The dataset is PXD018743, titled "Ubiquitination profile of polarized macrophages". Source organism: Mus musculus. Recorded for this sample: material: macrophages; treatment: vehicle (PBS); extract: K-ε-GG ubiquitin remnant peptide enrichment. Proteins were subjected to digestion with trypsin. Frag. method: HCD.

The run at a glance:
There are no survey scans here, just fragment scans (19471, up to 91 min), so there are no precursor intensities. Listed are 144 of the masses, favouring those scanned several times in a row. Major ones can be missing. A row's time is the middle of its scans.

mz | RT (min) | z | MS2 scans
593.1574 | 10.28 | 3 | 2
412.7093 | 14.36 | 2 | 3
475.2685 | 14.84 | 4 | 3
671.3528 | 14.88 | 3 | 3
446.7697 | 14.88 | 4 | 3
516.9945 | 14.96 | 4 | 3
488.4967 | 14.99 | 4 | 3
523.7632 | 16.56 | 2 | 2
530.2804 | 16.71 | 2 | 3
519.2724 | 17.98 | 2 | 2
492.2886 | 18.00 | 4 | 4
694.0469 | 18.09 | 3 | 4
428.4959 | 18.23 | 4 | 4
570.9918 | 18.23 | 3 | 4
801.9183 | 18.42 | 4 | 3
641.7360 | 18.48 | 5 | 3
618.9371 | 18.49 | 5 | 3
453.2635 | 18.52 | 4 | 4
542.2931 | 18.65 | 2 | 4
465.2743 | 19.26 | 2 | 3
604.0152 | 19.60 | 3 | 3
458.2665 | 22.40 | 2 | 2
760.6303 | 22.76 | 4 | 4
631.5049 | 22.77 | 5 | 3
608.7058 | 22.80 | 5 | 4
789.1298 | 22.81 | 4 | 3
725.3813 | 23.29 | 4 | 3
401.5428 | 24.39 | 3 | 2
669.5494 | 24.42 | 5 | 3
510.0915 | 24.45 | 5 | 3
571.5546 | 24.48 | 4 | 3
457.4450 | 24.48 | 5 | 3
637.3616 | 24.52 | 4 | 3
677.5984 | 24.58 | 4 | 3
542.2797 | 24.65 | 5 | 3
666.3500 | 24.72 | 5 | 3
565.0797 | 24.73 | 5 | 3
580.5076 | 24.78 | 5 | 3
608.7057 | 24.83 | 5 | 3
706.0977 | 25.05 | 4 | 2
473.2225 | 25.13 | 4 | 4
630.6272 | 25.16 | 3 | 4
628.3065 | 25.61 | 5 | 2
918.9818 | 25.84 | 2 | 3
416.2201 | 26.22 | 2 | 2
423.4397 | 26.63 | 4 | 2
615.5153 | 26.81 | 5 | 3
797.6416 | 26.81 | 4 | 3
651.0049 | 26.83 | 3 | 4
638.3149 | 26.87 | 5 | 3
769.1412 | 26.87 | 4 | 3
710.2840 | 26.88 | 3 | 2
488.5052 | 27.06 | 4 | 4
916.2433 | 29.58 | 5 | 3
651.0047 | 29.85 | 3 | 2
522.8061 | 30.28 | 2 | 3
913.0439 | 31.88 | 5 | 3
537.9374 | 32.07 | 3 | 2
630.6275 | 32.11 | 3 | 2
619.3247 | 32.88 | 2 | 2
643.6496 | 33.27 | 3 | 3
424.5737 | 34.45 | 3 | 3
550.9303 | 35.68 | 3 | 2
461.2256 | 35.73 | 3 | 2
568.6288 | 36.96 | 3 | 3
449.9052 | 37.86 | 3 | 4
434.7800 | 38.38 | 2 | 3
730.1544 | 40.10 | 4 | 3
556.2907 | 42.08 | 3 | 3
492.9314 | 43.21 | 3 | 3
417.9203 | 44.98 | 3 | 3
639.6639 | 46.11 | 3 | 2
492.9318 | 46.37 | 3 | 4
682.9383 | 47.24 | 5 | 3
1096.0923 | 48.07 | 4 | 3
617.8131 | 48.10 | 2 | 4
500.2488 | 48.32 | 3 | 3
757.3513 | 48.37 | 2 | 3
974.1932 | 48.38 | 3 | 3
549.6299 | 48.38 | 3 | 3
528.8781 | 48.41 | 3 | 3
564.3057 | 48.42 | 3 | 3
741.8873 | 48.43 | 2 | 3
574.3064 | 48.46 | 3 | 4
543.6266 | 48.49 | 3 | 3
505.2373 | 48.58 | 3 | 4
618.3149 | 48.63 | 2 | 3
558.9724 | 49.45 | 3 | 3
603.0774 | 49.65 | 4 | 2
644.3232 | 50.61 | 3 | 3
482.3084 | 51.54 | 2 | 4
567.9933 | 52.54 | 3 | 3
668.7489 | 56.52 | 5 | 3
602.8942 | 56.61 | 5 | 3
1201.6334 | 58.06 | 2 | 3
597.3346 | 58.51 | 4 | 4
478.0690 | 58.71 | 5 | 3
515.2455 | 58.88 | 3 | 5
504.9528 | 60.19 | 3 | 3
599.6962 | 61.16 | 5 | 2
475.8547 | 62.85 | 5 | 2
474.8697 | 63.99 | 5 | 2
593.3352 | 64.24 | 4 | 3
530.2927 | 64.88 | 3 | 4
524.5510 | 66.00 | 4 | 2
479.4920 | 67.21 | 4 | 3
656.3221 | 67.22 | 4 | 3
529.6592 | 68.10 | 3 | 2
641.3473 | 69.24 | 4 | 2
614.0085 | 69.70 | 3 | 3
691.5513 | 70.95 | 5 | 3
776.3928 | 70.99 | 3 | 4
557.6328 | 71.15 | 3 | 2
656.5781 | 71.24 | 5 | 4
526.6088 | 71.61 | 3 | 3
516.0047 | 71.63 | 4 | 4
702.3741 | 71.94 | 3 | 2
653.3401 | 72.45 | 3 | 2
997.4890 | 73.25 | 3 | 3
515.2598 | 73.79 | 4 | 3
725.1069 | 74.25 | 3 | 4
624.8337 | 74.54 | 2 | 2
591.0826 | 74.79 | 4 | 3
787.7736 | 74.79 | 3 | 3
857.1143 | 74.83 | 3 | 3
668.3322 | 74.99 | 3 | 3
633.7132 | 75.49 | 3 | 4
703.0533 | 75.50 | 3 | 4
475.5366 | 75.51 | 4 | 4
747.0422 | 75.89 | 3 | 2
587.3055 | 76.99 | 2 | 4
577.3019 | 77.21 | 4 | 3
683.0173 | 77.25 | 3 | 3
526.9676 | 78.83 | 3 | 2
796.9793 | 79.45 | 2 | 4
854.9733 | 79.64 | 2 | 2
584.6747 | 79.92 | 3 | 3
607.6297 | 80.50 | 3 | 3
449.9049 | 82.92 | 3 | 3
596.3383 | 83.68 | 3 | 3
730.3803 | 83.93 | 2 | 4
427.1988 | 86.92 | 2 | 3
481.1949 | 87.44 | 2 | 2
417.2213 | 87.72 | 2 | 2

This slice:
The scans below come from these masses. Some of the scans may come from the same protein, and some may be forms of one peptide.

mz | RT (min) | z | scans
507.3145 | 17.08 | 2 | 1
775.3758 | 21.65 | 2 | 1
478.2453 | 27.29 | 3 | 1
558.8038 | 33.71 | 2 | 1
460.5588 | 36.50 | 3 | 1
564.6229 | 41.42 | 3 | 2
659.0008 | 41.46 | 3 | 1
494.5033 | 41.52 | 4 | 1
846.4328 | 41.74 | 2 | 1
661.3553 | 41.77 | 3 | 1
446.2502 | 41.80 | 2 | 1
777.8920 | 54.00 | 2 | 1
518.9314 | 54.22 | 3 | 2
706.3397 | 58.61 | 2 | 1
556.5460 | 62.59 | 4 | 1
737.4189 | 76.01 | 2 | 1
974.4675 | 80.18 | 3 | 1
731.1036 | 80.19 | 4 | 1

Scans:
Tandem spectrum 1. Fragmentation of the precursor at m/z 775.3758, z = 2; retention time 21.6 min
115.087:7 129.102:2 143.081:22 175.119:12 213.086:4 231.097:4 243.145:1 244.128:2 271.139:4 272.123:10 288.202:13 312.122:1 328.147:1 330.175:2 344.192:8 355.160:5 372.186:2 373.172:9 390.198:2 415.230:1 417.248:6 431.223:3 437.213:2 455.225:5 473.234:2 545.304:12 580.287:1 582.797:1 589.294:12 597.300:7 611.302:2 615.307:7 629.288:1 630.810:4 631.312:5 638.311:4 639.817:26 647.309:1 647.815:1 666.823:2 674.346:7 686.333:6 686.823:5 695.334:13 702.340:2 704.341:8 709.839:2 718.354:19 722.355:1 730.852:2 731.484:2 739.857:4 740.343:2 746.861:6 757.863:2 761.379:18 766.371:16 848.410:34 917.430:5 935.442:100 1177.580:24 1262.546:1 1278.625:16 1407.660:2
Proposed sequence: AAETK[+114.0429]SSSEQELR - very strong, 99%
From: Endophilin-B1 (Sh3glb1, Q9JK48)
Assignments: 115.09 is a2, 143.08 is b2, 175.12 is y1, 213.09 is int(ET-H2O), 231.10 is int(ET), 244.13 is a3, 272.12 is b3, 288.20 is y2, 330.18 is int(K[+114.0429]S), 344.19 is int(TK[+114.0429]), 355.16 is b4-H2O, 372.19 is y6-H2O(2+), 373.17 is b4, 417.25 is y3, 431.22 is int(TK[+114.0429]S), 455.23 is int(ETK[+114.0429]-H2O), 473.23 is int(ETK[+114.0429]), 545.30 is y4, 580.29 is y9-H2O(2+), 589.29 is y9(2+), 597.30 is b5-H2O, 615.31 is b5, 630.81 is y10-H2O(2+), 631.31 is y10-H2O(2+) M+1, 639.82 is y10(2+), 674.35 is y5, 695.33 is y11-H2O(2+), 702.34 is b6, 704.34 is y11(2+), 730.85 is y12-H2O(2+), 739.86 is y12(2+), 761.38 is y6, 766.37 is p-H2O(2+), 848.41 is y7, 917.43 is y8-H2O, 935.44 is y8, 1177.58 is y9, 1262.55 is b11, 1278.63 is y10, 1407.66 is y11

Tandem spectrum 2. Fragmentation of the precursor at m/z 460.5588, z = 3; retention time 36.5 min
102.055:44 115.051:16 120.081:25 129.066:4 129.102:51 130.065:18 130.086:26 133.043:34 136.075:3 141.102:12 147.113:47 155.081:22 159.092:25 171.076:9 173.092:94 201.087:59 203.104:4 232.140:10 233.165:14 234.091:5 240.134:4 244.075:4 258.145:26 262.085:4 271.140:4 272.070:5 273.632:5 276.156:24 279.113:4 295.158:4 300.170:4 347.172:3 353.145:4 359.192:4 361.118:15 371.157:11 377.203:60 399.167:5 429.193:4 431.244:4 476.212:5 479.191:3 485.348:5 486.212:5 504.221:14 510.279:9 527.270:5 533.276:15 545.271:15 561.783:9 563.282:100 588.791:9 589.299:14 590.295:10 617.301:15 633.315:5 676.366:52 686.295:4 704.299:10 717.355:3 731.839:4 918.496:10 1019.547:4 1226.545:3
Proposed sequence: AEC[+57.0215]TK[+114.0429]IWTEK - very strong, 99%
From: Endophilin-B1 (Sh3glb1, Q9JK48)
Assignments: 102.06 is Imm-E, 129.10 is y1-H2O, 130.09 is y1-NH3, 133.04 is Imm-C(cam), 147.11 is y1, 159.09 is Imm-W, 173.09 is a2, 201.09 is b2, 234.09 is int(C[+57.0215]T-CO), 244.08 is int(C[+57.0215]T-H2O), 258.15 is y2-H2O, 262.09 is int(C[+57.0215]T), 273.63 is y4-NH3(2+), 276.16 is y2, 300.17 is int(IW), 359.19 is y3-H2O, 361.12 is b3, 377.20 is y3, 486.21 is int(C[+57.0215]TK[+114.0429]-H2O), 504.22 is int(C[+57.0215]TK[+114.0429]), 510.28 is y7(2+), 545.27 is y4-H2O, 563.28 is y4, 590.30 is y8(2+), 676.37 is y5, 686.30 is b5-H2O, 704.30 is b5, 918.50 is y6, 1019.55 is y7

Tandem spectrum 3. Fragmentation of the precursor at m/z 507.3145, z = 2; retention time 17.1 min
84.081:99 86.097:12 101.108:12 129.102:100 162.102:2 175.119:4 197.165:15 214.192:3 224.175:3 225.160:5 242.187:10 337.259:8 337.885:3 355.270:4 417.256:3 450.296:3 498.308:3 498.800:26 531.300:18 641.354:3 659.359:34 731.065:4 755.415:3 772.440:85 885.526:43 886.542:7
Proposed sequence: KLLQNK[+114.0429]R - very strong, 99%
From: Endophilin-B1 (Sh3glb1, Q9JK48)
Assignments: 84.08 is Imm-K-NH3, 86.10 is Imm-L/I, 101.11 is a1, 175.12 is y1, 214.19 is a2, 224.18 is b2-H2O, 225.16 is b2-NH3, 242.19 is b2, 337.26 is b3-H2O, 355.27 is b3, 417.26 is y2, 498.31 is p-H2O(2+), 498.80 is p-NH3(2+), 531.30 is y3, 659.36 is y4, 755.42 is y5-NH3, 772.44 is y5, 885.53 is y6

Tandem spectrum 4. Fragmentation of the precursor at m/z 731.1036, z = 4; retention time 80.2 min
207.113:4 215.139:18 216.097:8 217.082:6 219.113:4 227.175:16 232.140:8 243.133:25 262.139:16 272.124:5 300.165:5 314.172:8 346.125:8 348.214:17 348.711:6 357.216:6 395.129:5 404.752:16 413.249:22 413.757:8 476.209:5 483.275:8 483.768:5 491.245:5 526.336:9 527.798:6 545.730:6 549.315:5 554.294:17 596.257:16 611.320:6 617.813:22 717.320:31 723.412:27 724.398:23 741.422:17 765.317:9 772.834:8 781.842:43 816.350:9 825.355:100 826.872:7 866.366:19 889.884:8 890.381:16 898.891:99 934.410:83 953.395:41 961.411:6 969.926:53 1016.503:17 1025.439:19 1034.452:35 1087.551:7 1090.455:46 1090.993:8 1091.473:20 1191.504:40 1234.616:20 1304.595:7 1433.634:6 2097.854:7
Proposed sequence: QSIK[+114.0429]GILEAAFSEELTHSTNC[+57.0215]TQDK - very strong, 99%
From: C3a anaphylatoxin chemotactic receptor (C3ar1, O09047)
Assignments: 215.14 is int(LT), 216.10 is b2, 217.08 is int(SE), 219.11 is int(AF), 227.18 is int(IL), 243.13 is int(LE), 262.14 is y2, 272.12 is int(EAA), 300.17 is int(K[+114.0429]G), 314.17 is int(LEA), 346.13 is int(SEE), 413.25 is int(IK[+114.0429]G), 483.28 is b8-H2O(2+), 483.77 is b8-NH3(2+), 491.25 is y4, 526.34 is int(IK[+114.0429]GI), 527.80 is b9(2+), 545.73 is y9(2+), 554.29 is b4-NH3, 596.26 is y10(2+), 611.32 is b5-NH3, 717.32 is y12(2+), 723.41 is b6-H2O, 724.40 is b6-NH3, 741.42 is b6, 765.32 is y6, 772.83 is y13-H2O(2+), 781.84 is y13(2+), 816.35 is y14-H2O(2+), 825.36 is y14(2+), 866.37 is y7, 889.88 is y15-H2O(2+), 890.38 is y15-NH3(2+), 898.89 is y15(2+), 934.41 is y16(2+), 953.40 is y8, 961.41 is y17-NH3(2+), 969.93 is y17(2+), 1025.44 is y18-H2O(2+), 1034.45 is y18(2+), 1090.46 is y9, 1090.99 is y19(2+), 1191.50 is y10, 1304.60 is y11, 1433.63 is y12

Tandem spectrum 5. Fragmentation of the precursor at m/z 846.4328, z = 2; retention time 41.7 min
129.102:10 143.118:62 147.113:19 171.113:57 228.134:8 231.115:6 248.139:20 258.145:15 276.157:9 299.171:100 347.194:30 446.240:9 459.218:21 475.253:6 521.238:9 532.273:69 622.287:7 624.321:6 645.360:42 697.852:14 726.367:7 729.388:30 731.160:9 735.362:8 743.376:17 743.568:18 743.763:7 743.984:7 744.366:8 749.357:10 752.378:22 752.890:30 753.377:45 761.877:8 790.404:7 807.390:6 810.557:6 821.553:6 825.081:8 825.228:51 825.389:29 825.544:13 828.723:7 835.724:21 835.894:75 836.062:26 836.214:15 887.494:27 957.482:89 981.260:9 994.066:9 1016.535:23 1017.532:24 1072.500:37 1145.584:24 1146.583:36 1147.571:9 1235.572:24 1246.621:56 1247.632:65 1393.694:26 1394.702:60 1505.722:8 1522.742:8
Proposed sequence: AVQFTEEK[+114.0429]LGQAEK - very strong, 99%
From: Endophilin-B1 (Sh3glb1, Q9JK48)
Assignments: 129.10 is y1-H2O, 143.12 is a2, 147.11 is y1, 171.11 is b2, 258.15 is y2-H2O, 276.16 is y2, 299.17 is b3, 347.19 is y3, 446.24 is b4, 475.25 is y4, 532.27 is y5, 645.36 is y6, 752.38 is y12-H2O(2+), 887.49 is y7, 1016.54 is y8, 1017.53 is y8 M+1, 1145.58 is y9, 1246.62 is y10, 1247.63 is y10 M+1, 1393.69 is y11

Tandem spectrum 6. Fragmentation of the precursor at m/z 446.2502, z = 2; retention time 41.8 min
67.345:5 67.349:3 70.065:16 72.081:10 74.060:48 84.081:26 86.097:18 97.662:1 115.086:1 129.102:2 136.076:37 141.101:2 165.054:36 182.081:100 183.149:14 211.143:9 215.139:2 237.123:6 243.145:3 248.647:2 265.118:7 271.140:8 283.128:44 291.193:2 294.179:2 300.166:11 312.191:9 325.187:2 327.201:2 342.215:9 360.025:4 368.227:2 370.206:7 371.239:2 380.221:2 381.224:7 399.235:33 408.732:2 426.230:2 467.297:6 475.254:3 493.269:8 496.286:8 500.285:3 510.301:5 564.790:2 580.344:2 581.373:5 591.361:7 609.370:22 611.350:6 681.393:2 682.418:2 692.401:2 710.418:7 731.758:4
Proposed sequence: GK[+114.0429]VPITY - very strong, 98%
From: Endophilin-B1 (Sh3glb1, Q9JK48)
Assignments: 70.07 is Imm-P, 72.08 is Imm-V, 74.06 is Imm-T, 86.10 is Imm-L/I, 136.08 is Imm-Y, 182.08 is y1, 183.15 is int(PI-CO), 211.14 is int(PI), 215.14 is int(IT), 248.65 is b4(2+), 265.12 is y2-H2O, 283.13 is y2, 294.18 is int(PIT-H2O), 300.17 is b2, 312.19 is int(PIT), 342.22 is int(K[+114.0429]V), 371.24 is a3, 381.22 is b3-H2O, 399.24 is b3, 408.73 is y6-H2O(2+), 475.25 is y4-H2O, 493.27 is y4, 496.29 is b4, 581.37 is a5, 591.36 is b5-H2O, 609.37 is b5, 692.40 is b6-H2O, 710.42 is b6

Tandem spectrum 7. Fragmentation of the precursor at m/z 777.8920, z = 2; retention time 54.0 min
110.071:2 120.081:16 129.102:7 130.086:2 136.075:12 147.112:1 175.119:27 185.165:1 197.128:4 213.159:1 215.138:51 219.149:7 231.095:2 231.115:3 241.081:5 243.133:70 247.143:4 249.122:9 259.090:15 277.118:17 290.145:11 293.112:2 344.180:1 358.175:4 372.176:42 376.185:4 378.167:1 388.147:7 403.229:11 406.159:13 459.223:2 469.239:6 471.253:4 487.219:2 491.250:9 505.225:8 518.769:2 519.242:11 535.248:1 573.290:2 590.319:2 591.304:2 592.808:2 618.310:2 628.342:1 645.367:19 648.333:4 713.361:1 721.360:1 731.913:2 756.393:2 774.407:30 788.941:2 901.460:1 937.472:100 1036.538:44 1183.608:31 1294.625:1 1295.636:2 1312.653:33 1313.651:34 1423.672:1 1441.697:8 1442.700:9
Proposed sequence: IEEFVYEK[+114.0429]LDR - very strong, 99%
From: Endophilin-B1 (Sh3glb1, Q9JK48)
Assignments: 120.08 is Imm-F, 136.08 is Imm-Y, 175.12 is y1, 215.14 is a2, 219.15 is int(FV-CO), 241.08 is int(EE-H2O), 243.13 is b2, 247.14 is int(FV), 249.12 is int(EF-CO), 259.09 is int(EE), 277.12 is int(EF), 290.15 is y2, 293.11 is int(YE), 344.18 is a3, 358.18 is int(EFV-H2O), 372.18 is b3, 376.19 is int(EFV), 388.15 is int(EEF-H2O), 403.23 is y3, 406.16 is int(EEF), 469.24 is y6(2+), 471.25 is int(K[+114.0429]LD), 491.25 is a4, 505.23 is int(EEFV), 518.77 is y7(2+), 519.24 is b4, 535.25 is int(YEK[+114.0429]), 590.32 is a5, 618.31 is b5, 628.34 is y4-NH3, 645.37 is y4, 648.33 is int(YEK[+114.0429]L), 756.39 is y5-H2O, 774.41 is y5, 937.47 is y6, 1036.54 is y7, 1183.61 is y8, 1312.65 is y9, 1313.65 is y9 M+1, 1423.67 is y10-H2O, 1441.70 is y10, 1442.70 is y10 M+1

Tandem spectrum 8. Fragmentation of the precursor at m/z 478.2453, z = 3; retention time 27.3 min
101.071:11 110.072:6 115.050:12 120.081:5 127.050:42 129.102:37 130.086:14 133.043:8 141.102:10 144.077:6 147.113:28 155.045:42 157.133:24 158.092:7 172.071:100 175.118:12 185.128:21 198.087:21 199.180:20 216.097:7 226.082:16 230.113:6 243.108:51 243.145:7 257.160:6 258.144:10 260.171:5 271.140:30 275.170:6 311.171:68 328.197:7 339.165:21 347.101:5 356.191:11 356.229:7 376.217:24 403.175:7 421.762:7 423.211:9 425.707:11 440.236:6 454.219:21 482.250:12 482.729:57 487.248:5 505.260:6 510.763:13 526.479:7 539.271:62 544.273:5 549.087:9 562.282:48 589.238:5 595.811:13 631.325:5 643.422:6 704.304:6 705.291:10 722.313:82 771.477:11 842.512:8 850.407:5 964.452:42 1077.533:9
Proposed sequence: GNALIK[+114.0429]C[+57.0215]GETQK - very strong, 99%
From: Endophilin-B1 (Sh3glb1, Q9JK48)
Assignments: 101.07 is Imm-Q, 129.10 is y1-H2O, 130.09 is y1-NH3, 133.04 is Imm-C(cam), 144.08 is a2, 147.11 is y1, 155.05 is b2-NH3, 157.13 is int(AL-CO), 172.07 is b2, 185.13 is int(AL), 226.08 is b3-NH3, 230.11 is int(TQ), 243.11 is b3, 257.16 is y2-H2O, 258.14 is y2-NH3, 275.17 is y2, 328.20 is a4, 339.17 is b4-NH3, 347.10 is int(C[+57.0215]GE), 356.19 is b4, 356.23 is int(IK[+114.0429]), 376.22 is y3, 403.18 is int(K[+114.0429]C[+57.0215]), 482.73 is y7(2+), 487.25 is y4-H2O, 505.26 is y4, 539.27 is y8(2+), 544.27 is y5-H2O, 562.28 is y5, 589.24 is int(K[+114.0429]C[+57.0215]GE), 595.81 is y9(2+), 631.33 is y10(2+), 704.30 is y6-H2O, 705.29 is y6-NH3, 722.31 is y6, 964.45 is y7, 1077.53 is y8

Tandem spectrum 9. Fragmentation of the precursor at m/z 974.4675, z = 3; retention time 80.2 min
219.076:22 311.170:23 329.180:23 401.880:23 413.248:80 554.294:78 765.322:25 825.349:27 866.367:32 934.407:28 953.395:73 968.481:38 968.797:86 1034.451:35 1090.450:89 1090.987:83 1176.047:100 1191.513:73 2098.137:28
Same neutral mass as scan 4, at another charge and at about the same time. Shared peaks include scan 4's y7, y8, y9, y10, y14(2+), y16(2+), y18(2+) and y19(2+).
Proposed sequence: QSIK[+114.0429]GILEAAFSEELTHSTNC[+57.0215]TQDK - strong, 90%
From: C3a anaphylatoxin chemotactic receptor (C3ar1, O09047)
Assignments: 311.17 is b3-H2O, 329.18 is b3, 413.25 is int(IK[+114.0429]G), 554.29 is b4-NH3, 765.32 is y6, 825.35 is y14(2+), 866.37 is y7, 934.41 is y16(2+), 953.40 is y8, 968.48 is p-H2O(3+), 968.80 is p-NH3(3+), 1034.45 is y18(2+), 1090.45 is y9, 1090.99 is y19(2+), 1176.05 is y21(2+), 1191.51 is y10

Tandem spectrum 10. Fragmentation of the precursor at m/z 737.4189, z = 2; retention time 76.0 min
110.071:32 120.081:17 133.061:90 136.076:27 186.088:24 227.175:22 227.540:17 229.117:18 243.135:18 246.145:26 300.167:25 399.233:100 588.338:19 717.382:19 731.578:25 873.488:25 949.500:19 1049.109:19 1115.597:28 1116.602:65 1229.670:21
Proposed sequence: GK[+114.0429]VPITYLELLN - very strong, 99%
From: Endophilin-B1 (Sh3glb1, Q9JK48)
Assignments: 133.06 is y1, 136.08 is Imm-Y, 227.18 is int(LL), 229.12 is y2-NH3, 243.14 is int(LE), 246.15 is y2, 300.17 is b2, 399.23 is b3, 588.34 is int(PITYL), 717.38 is int(PITYLE), 873.49 is b7, 1115.60 is b9

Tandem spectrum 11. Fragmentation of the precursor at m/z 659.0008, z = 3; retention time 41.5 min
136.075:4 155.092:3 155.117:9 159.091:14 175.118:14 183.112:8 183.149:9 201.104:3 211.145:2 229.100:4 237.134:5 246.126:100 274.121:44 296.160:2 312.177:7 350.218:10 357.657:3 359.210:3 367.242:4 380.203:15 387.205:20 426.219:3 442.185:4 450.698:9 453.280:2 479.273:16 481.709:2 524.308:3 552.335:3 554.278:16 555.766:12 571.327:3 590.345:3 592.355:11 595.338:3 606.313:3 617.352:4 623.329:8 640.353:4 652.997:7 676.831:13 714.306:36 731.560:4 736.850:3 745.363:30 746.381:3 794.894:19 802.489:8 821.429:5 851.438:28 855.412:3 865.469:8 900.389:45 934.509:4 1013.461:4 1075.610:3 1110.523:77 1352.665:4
Proposed sequence: C[+57.0215]LIVHK[+114.0429]PIWC[+57.0215]QNHR - very strong, 99%
From: C3a anaphylatoxin chemotactic receptor (C3ar1, O09047)
Assignments: 159.09 is Imm-W, 175.12 is y1, 183.15 is int(PI-CO), 211.15 is int(PI), 237.13 is int(VH), 246.13 is a2, 274.12 is b2, 312.18 is y2, 350.22 is int(IVH), 357.66 is y5(2+), 359.21 is a3, 380.20 is int(HK[+114.0429]), 387.21 is b3, 426.22 is y3, 442.19 is y6-NH3(2+), 450.70 is y6(2+), 453.28 is int(K[+114.0429]PI), 479.27 is int(VHK[+114.0429]), 554.28 is y4, 555.77 is y8(2+), 592.36 is int(IVHK[+114.0429]), 595.34 is a5, 623.33 is b5, 653.00 is p-H2O(3+), 676.83 is y9(2+), 714.31 is y5, 736.85 is y10-NH3(2+), 745.36 is y10(2+), 794.89 is y11(2+), 851.44 is y12(2+), 865.47 is b6, 900.39 is y6, 1013.46 is y7, 1075.61 is b8, 1110.52 is y8, 1352.67 is y9

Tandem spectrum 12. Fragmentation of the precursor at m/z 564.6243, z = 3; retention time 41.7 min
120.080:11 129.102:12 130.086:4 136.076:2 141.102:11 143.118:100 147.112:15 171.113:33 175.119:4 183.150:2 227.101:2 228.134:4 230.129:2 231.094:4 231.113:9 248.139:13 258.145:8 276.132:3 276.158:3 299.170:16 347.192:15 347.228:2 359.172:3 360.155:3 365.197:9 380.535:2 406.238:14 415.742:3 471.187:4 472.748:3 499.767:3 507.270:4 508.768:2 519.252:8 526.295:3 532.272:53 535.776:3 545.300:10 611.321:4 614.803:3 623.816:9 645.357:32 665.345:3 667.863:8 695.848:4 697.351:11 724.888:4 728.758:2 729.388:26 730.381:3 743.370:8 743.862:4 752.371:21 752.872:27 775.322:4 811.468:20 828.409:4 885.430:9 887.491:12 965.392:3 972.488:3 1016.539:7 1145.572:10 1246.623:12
Same neutral mass as scan 5, in a different charge state and at about the same time. Shared peaks include that scan's y2, y3, y5, y6, y7, y8, y9 and y10.
Proposed sequence: AVQFTEEK[+114.0429]LGQAEK - very strong, 99%
From: Endophilin-B1 (Sh3glb1, Q9JK48)
Assignments: 120.08 is Imm-F, 129.10 is y1-H2O, 130.09 is y1-NH3, 143.12 is a2, 147.11 is y1, 171.11 is b2, 228.13 is int(VQ), 248.14 is int(QF-CO), 258.15 is y2-H2O, 276.13 is int(QF), 276.16 is y2, 299.17 is b3, 347.19 is y3, 499.77 is y8-H2O(2+), 508.77 is y8(2+), 532.27 is y5, 623.82 is y10(2+), 645.36 is y6, 697.35 is y11(2+), 752.37 is y12-H2O(2+), 752.87 is y12-NH3(2+), 887.49 is y7, 1016.54 is y8, 1145.57 is y9, 1246.62 is y10

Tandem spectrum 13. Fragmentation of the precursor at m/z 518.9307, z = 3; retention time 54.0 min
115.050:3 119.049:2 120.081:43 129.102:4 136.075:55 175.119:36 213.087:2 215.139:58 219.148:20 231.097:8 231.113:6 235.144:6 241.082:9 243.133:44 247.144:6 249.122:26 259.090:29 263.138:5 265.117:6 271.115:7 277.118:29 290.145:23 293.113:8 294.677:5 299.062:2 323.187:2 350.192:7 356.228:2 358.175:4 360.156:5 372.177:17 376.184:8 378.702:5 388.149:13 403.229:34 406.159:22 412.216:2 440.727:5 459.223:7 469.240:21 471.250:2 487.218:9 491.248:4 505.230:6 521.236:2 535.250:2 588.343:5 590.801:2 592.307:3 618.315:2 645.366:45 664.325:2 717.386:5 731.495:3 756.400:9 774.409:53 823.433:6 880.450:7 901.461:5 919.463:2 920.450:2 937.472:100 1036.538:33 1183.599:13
The same neutral mass as scan 7, in a different charge state and at about the same time. Shared peaks include that scan's y2, y3, y4, y5, y6, y6(2+), y7 and y8.
Proposed sequence: IEEFVYEK[+114.0429]LDR - very strong, 99%
From: Endophilin-B1 (Sh3glb1, Q9JK48)
Assignments: 120.08 is Imm-F, 136.08 is Imm-Y, 175.12 is y1, 215.14 is a2, 219.15 is int(FV-CO), 231.10 is int(EE-CO), 235.14 is int(VY-CO), 241.08 is int(EE-H2O), 243.13 is b2, 247.14 is int(FV), 249.12 is int(EF-CO), 259.09 is int(EE), 263.14 is int(VY), 265.12 is int(YE-CO), 277.12 is int(EF), 290.15 is y2, 293.11 is int(YE), 323.19 is y4(2+), 356.23 is int(K[+114.0429]L), 358.18 is int(EFV-H2O), 372.18 is b3, 376.18 is int(EFV), 378.70 is y5-H2O(2+), 388.15 is int(EEF-H2O), 403.23 is y3, 406.16 is int(EEF), 469.24 is y6(2+), 505.23 is int(EEFV), 535.25 is int(YEK[+114.0429]), 592.31 is y8(2+), 618.32 is b5, 645.37 is y4, 756.40 is y5-H2O, 774.41 is y5, 919.46 is y6-H2O, 920.45 is y6-NH3, 937.47 is y6, 1036.54 is y7, 1183.60 is y8

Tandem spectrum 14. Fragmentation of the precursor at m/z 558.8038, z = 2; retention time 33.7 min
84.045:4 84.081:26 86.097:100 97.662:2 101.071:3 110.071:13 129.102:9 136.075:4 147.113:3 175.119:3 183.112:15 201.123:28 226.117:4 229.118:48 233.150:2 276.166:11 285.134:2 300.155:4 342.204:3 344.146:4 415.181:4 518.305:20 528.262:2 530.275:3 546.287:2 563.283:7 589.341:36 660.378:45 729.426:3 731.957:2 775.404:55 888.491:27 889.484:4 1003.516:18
Proposed sequence: LDLDAAK[+114.0429]TR - very strong, 99%
From: Endophilin-B1 (Sh3glb1, Q9JK48)
Assignments: 86.10 is Imm-L/I, 175.12 is y1, 201.12 is a2, 229.12 is b2, 276.17 is y2, 300.16 is int(LDA), 342.20 is b3, 344.15 is int(DLD), 415.18 is int(DLDA), 518.31 is y3, 528.26 is b5, 589.34 is y4, 660.38 is y5, 775.40 is y6, 888.49 is y7, 1003.52 is y8

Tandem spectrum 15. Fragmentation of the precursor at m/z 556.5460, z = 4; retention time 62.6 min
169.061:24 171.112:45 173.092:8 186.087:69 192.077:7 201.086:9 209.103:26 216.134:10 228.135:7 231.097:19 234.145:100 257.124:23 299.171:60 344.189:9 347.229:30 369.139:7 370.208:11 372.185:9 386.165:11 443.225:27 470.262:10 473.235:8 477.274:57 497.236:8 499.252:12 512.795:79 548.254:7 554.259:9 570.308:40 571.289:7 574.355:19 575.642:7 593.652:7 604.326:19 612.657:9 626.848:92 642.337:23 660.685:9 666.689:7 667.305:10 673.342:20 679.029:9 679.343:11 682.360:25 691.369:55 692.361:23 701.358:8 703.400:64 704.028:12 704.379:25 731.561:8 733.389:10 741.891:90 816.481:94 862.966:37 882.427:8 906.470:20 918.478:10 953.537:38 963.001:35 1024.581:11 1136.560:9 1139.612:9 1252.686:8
Proposed sequence: LGQAEK[+114.0429]TELDAHLENLLSK - very strong, 99%
From: Endophilin-B1 (Sh3glb1, Q9JK48)
Assignments: 171.11 is b2, 173.09 is int(AE-CO), 186.09 is int(GQ), 201.09 is int(AE), 209.10 is int(AH), 216.13 is y2-H2O, 228.14 is int(NL), 231.10 is int(TE), 234.15 is y2, 257.12 is int(GQA), 299.17 is b3, 347.23 is y3, 370.21 is b4, 372.19 is int(EK[+114.0429]), 386.17 is int(GQAE), 443.23 is int(AEK[+114.0429]), 470.26 is int(LENL), 473.24 is int(EK[+114.0429]T), 477.27 is y8(2+), 499.25 is b5, 512.80 is y9(2+), 570.31 is y10(2+), 574.36 is y5, 575.64 is y14(3+), 626.85 is y11(2+), 642.34 is y16(3+), 682.36 is y12-H2O(2+), 691.37 is y12(2+), 703.40 is y6, 704.03 is y18(3+), 733.39 is y13-NH3(2+), 741.89 is y13(2+), 816.48 is y7, 862.97 is y14(2+), 882.43 is b15(2+), 918.48 is y15-H2O(2+), 953.54 is y8, 963.00 is y16(2+), 1024.58 is y9, 1139.61 is y10, 1252.69 is y11

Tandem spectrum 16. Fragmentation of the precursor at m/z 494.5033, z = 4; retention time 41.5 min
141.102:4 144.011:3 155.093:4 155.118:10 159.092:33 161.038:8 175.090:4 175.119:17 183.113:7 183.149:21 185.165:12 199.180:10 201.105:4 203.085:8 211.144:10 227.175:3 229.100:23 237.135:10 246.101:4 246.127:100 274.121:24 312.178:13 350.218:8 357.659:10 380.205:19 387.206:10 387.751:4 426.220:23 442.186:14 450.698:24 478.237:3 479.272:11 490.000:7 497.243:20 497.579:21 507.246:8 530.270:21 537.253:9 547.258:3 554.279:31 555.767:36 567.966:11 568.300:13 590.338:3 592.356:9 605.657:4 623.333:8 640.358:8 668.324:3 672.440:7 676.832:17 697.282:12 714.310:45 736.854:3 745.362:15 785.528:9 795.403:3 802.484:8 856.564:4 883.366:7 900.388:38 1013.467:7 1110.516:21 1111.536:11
Same neutral mass as scan 11, in a different charge state and at about the same time. Shared peaks include that scan's y5(2+), y6, y6(2+), y7, y8, y8(2+), y9(2+) and y10(2+).
Proposed sequence: C[+57.0215]LIVHK[+114.0429]PIWC[+57.0215]QNHR - very strong, 99%
From: C3a anaphylatoxin chemotactic receptor (C3ar1, O09047)
Assignments: 159.09 is Imm-W, 175.12 is y1, 183.15 is int(PI-CO), 199.18 is int(LI-CO), 211.14 is int(PI), 227.18 is int(LI), 237.14 is int(VH), 246.13 is a2, 274.12 is b2, 312.18 is y2, 350.22 is int(IVH), 357.66 is y5(2+), 380.21 is int(HK[+114.0429]), 387.21 is b3, 426.22 is y3, 442.19 is y6-NH3(2+), 450.70 is y6(2+), 479.27 is int(VHK[+114.0429]), 490.00 is p-H2O(4+), 497.24 is y10(3+), 497.58 is y10(3+) M+1, 507.25 is y7(2+), 530.27 is y11(3+), 537.25 is y4-NH3, 547.26 is y8-NH3(2+), 554.28 is y4, 555.77 is y8(2+), 567.97 is y12(3+), 568.30 is y12(3+) M+1, 590.34 is int(HK[+114.0429]PI), 592.36 is int(IVHK[+114.0429]), 605.66 is y13(3+), 623.33 is b5, 668.32 is y9-NH3(2+), 676.83 is y9(2+), 697.28 is y5-NH3, 714.31 is y5, 736.85 is y10-NH3(2+), 745.36 is y10(2+), 883.37 is y6-NH3, 900.39 is y6, 1013.47 is y7, 1110.52 is y8

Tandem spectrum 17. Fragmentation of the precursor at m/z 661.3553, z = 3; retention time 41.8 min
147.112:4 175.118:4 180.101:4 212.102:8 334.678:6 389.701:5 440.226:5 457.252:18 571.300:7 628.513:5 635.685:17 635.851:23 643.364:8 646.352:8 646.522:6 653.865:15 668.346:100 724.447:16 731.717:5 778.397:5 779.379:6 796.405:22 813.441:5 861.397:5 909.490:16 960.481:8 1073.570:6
Proposed sequence: IM[+15.9949]K[+114.0429]QTEVLLQPNPNAR - very strong, 99%
From: Endophilin-B1 (Sh3glb1, Q9JK48)
Assignments: 175.12 is y1, 212.10 is int(PN), 334.68 is y6(2+), 440.23 is y4-NH3, 457.25 is y4, 571.30 is y5, 668.35 is y6, 779.38 is y7-NH3, 796.41 is y7, 909.49 is y8, 960.48 is b7, 1073.57 is b8

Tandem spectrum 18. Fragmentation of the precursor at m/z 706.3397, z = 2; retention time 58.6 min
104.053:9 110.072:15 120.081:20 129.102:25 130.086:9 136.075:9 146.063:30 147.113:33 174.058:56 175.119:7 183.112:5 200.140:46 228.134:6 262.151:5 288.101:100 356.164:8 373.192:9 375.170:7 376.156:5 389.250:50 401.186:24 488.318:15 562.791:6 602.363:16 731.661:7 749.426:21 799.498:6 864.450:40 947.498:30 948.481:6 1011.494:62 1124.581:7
Proposed sequence: [+42.0106]-MNIM[+15.9949]DFNVK[+114.0429]K - very strong, 99%
From: Endophilin-B1 (Sh3glb1, Q9JK48)
Assignments: 104.05 is Imm-M, 120.08 is Imm-F, 129.10 is y1-H2O, 130.09 is y1-NH3, 146.06 is a1, 147.11 is y1, 174.06 is b1, 200.14 is int(NI-CO), 228.13 is int(NI), 288.10 is b2, 373.19 is a3, 375.17 is int(NIM[+15.9949]), 376.16 is int(IM[+15.9949]D), 389.25 is y2, 401.19 is b3, 488.32 is y3, 562.79 is y8(2+), 602.36 is y4, 749.43 is y5, 864.45 is y6, 947.50 is y7-CH4SO, 1011.49 is y7, 1124.58 is y8

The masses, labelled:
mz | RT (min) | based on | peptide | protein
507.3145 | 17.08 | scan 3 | KLLQNK[+114.0429]R | Sh3glb1
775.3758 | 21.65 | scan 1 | AAETK[+114.0429]SSSEQELR | Sh3glb1
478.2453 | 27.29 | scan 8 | GNALIK[+114.0429]C[+57.0215]GETQK | Sh3glb1
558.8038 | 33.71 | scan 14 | LDLDAAK[+114.0429]TR | Sh3glb1
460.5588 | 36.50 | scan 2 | AEC[+57.0215]TK[+114.0429]IWTEK | Sh3glb1
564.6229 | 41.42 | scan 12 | AVQFTEEK[+114.0429]LGQAEK | Sh3glb1
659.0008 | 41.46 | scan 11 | C[+57.0215]LIVHK[+114.0429]PIWC[+57.0215]QNHR | C3ar1
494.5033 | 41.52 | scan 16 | C[+57.0215]LIVHK[+114.0429]PIWC[+57.0215]QNHR | C3ar1
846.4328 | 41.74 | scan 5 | AVQFTEEK[+114.0429]LGQAEK | Sh3glb1
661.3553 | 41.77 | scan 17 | IM[+15.9949]K[+114.0429]QTEVLLQPNPNAR | Sh3glb1
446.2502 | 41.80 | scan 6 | GK[+114.0429]VPITY | Sh3glb1
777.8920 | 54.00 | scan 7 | IEEFVYEK[+114.0429]LDR | Sh3glb1
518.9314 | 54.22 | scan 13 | IEEFVYEK[+114.0429]LDR | Sh3glb1
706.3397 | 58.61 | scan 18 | [+42.0106]-MNIM[+15.9949]DFNVK[+114.0429]K | Sh3glb1
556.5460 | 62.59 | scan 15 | LGQAEK[+114.0429]TELDAHLENLLSK | Sh3glb1
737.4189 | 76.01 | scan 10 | GK[+114.0429]VPITYLELLN | Sh3glb1
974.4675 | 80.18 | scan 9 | QSIK[+114.0429]GILEAAFSEELTHSTNC[+57.0215]TQDK | C3ar1
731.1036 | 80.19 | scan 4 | QSIK[+114.0429]GILEAAFSEELTHSTNC[+57.0215]TQDK | C3ar1

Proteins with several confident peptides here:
- Scans 1, 2, 3, 5, 6, 7, 8, 10, 12, 13, 14, 15, 17 and 18: 12 peptides of Endophilin-B1 (Sh3glb1, Q9JK48). These scans cover residues 1-10, 22-85, 115-126, 163-178, 184-196 and 354-365 of its 365 residues.
- Scans 4, 9, 11 and 16: 2 peptides of C3a anaphylatoxin chemotactic receptor (C3ar1, O09047). These scans cover residues 121-134 and 441-465 of its 477 residues.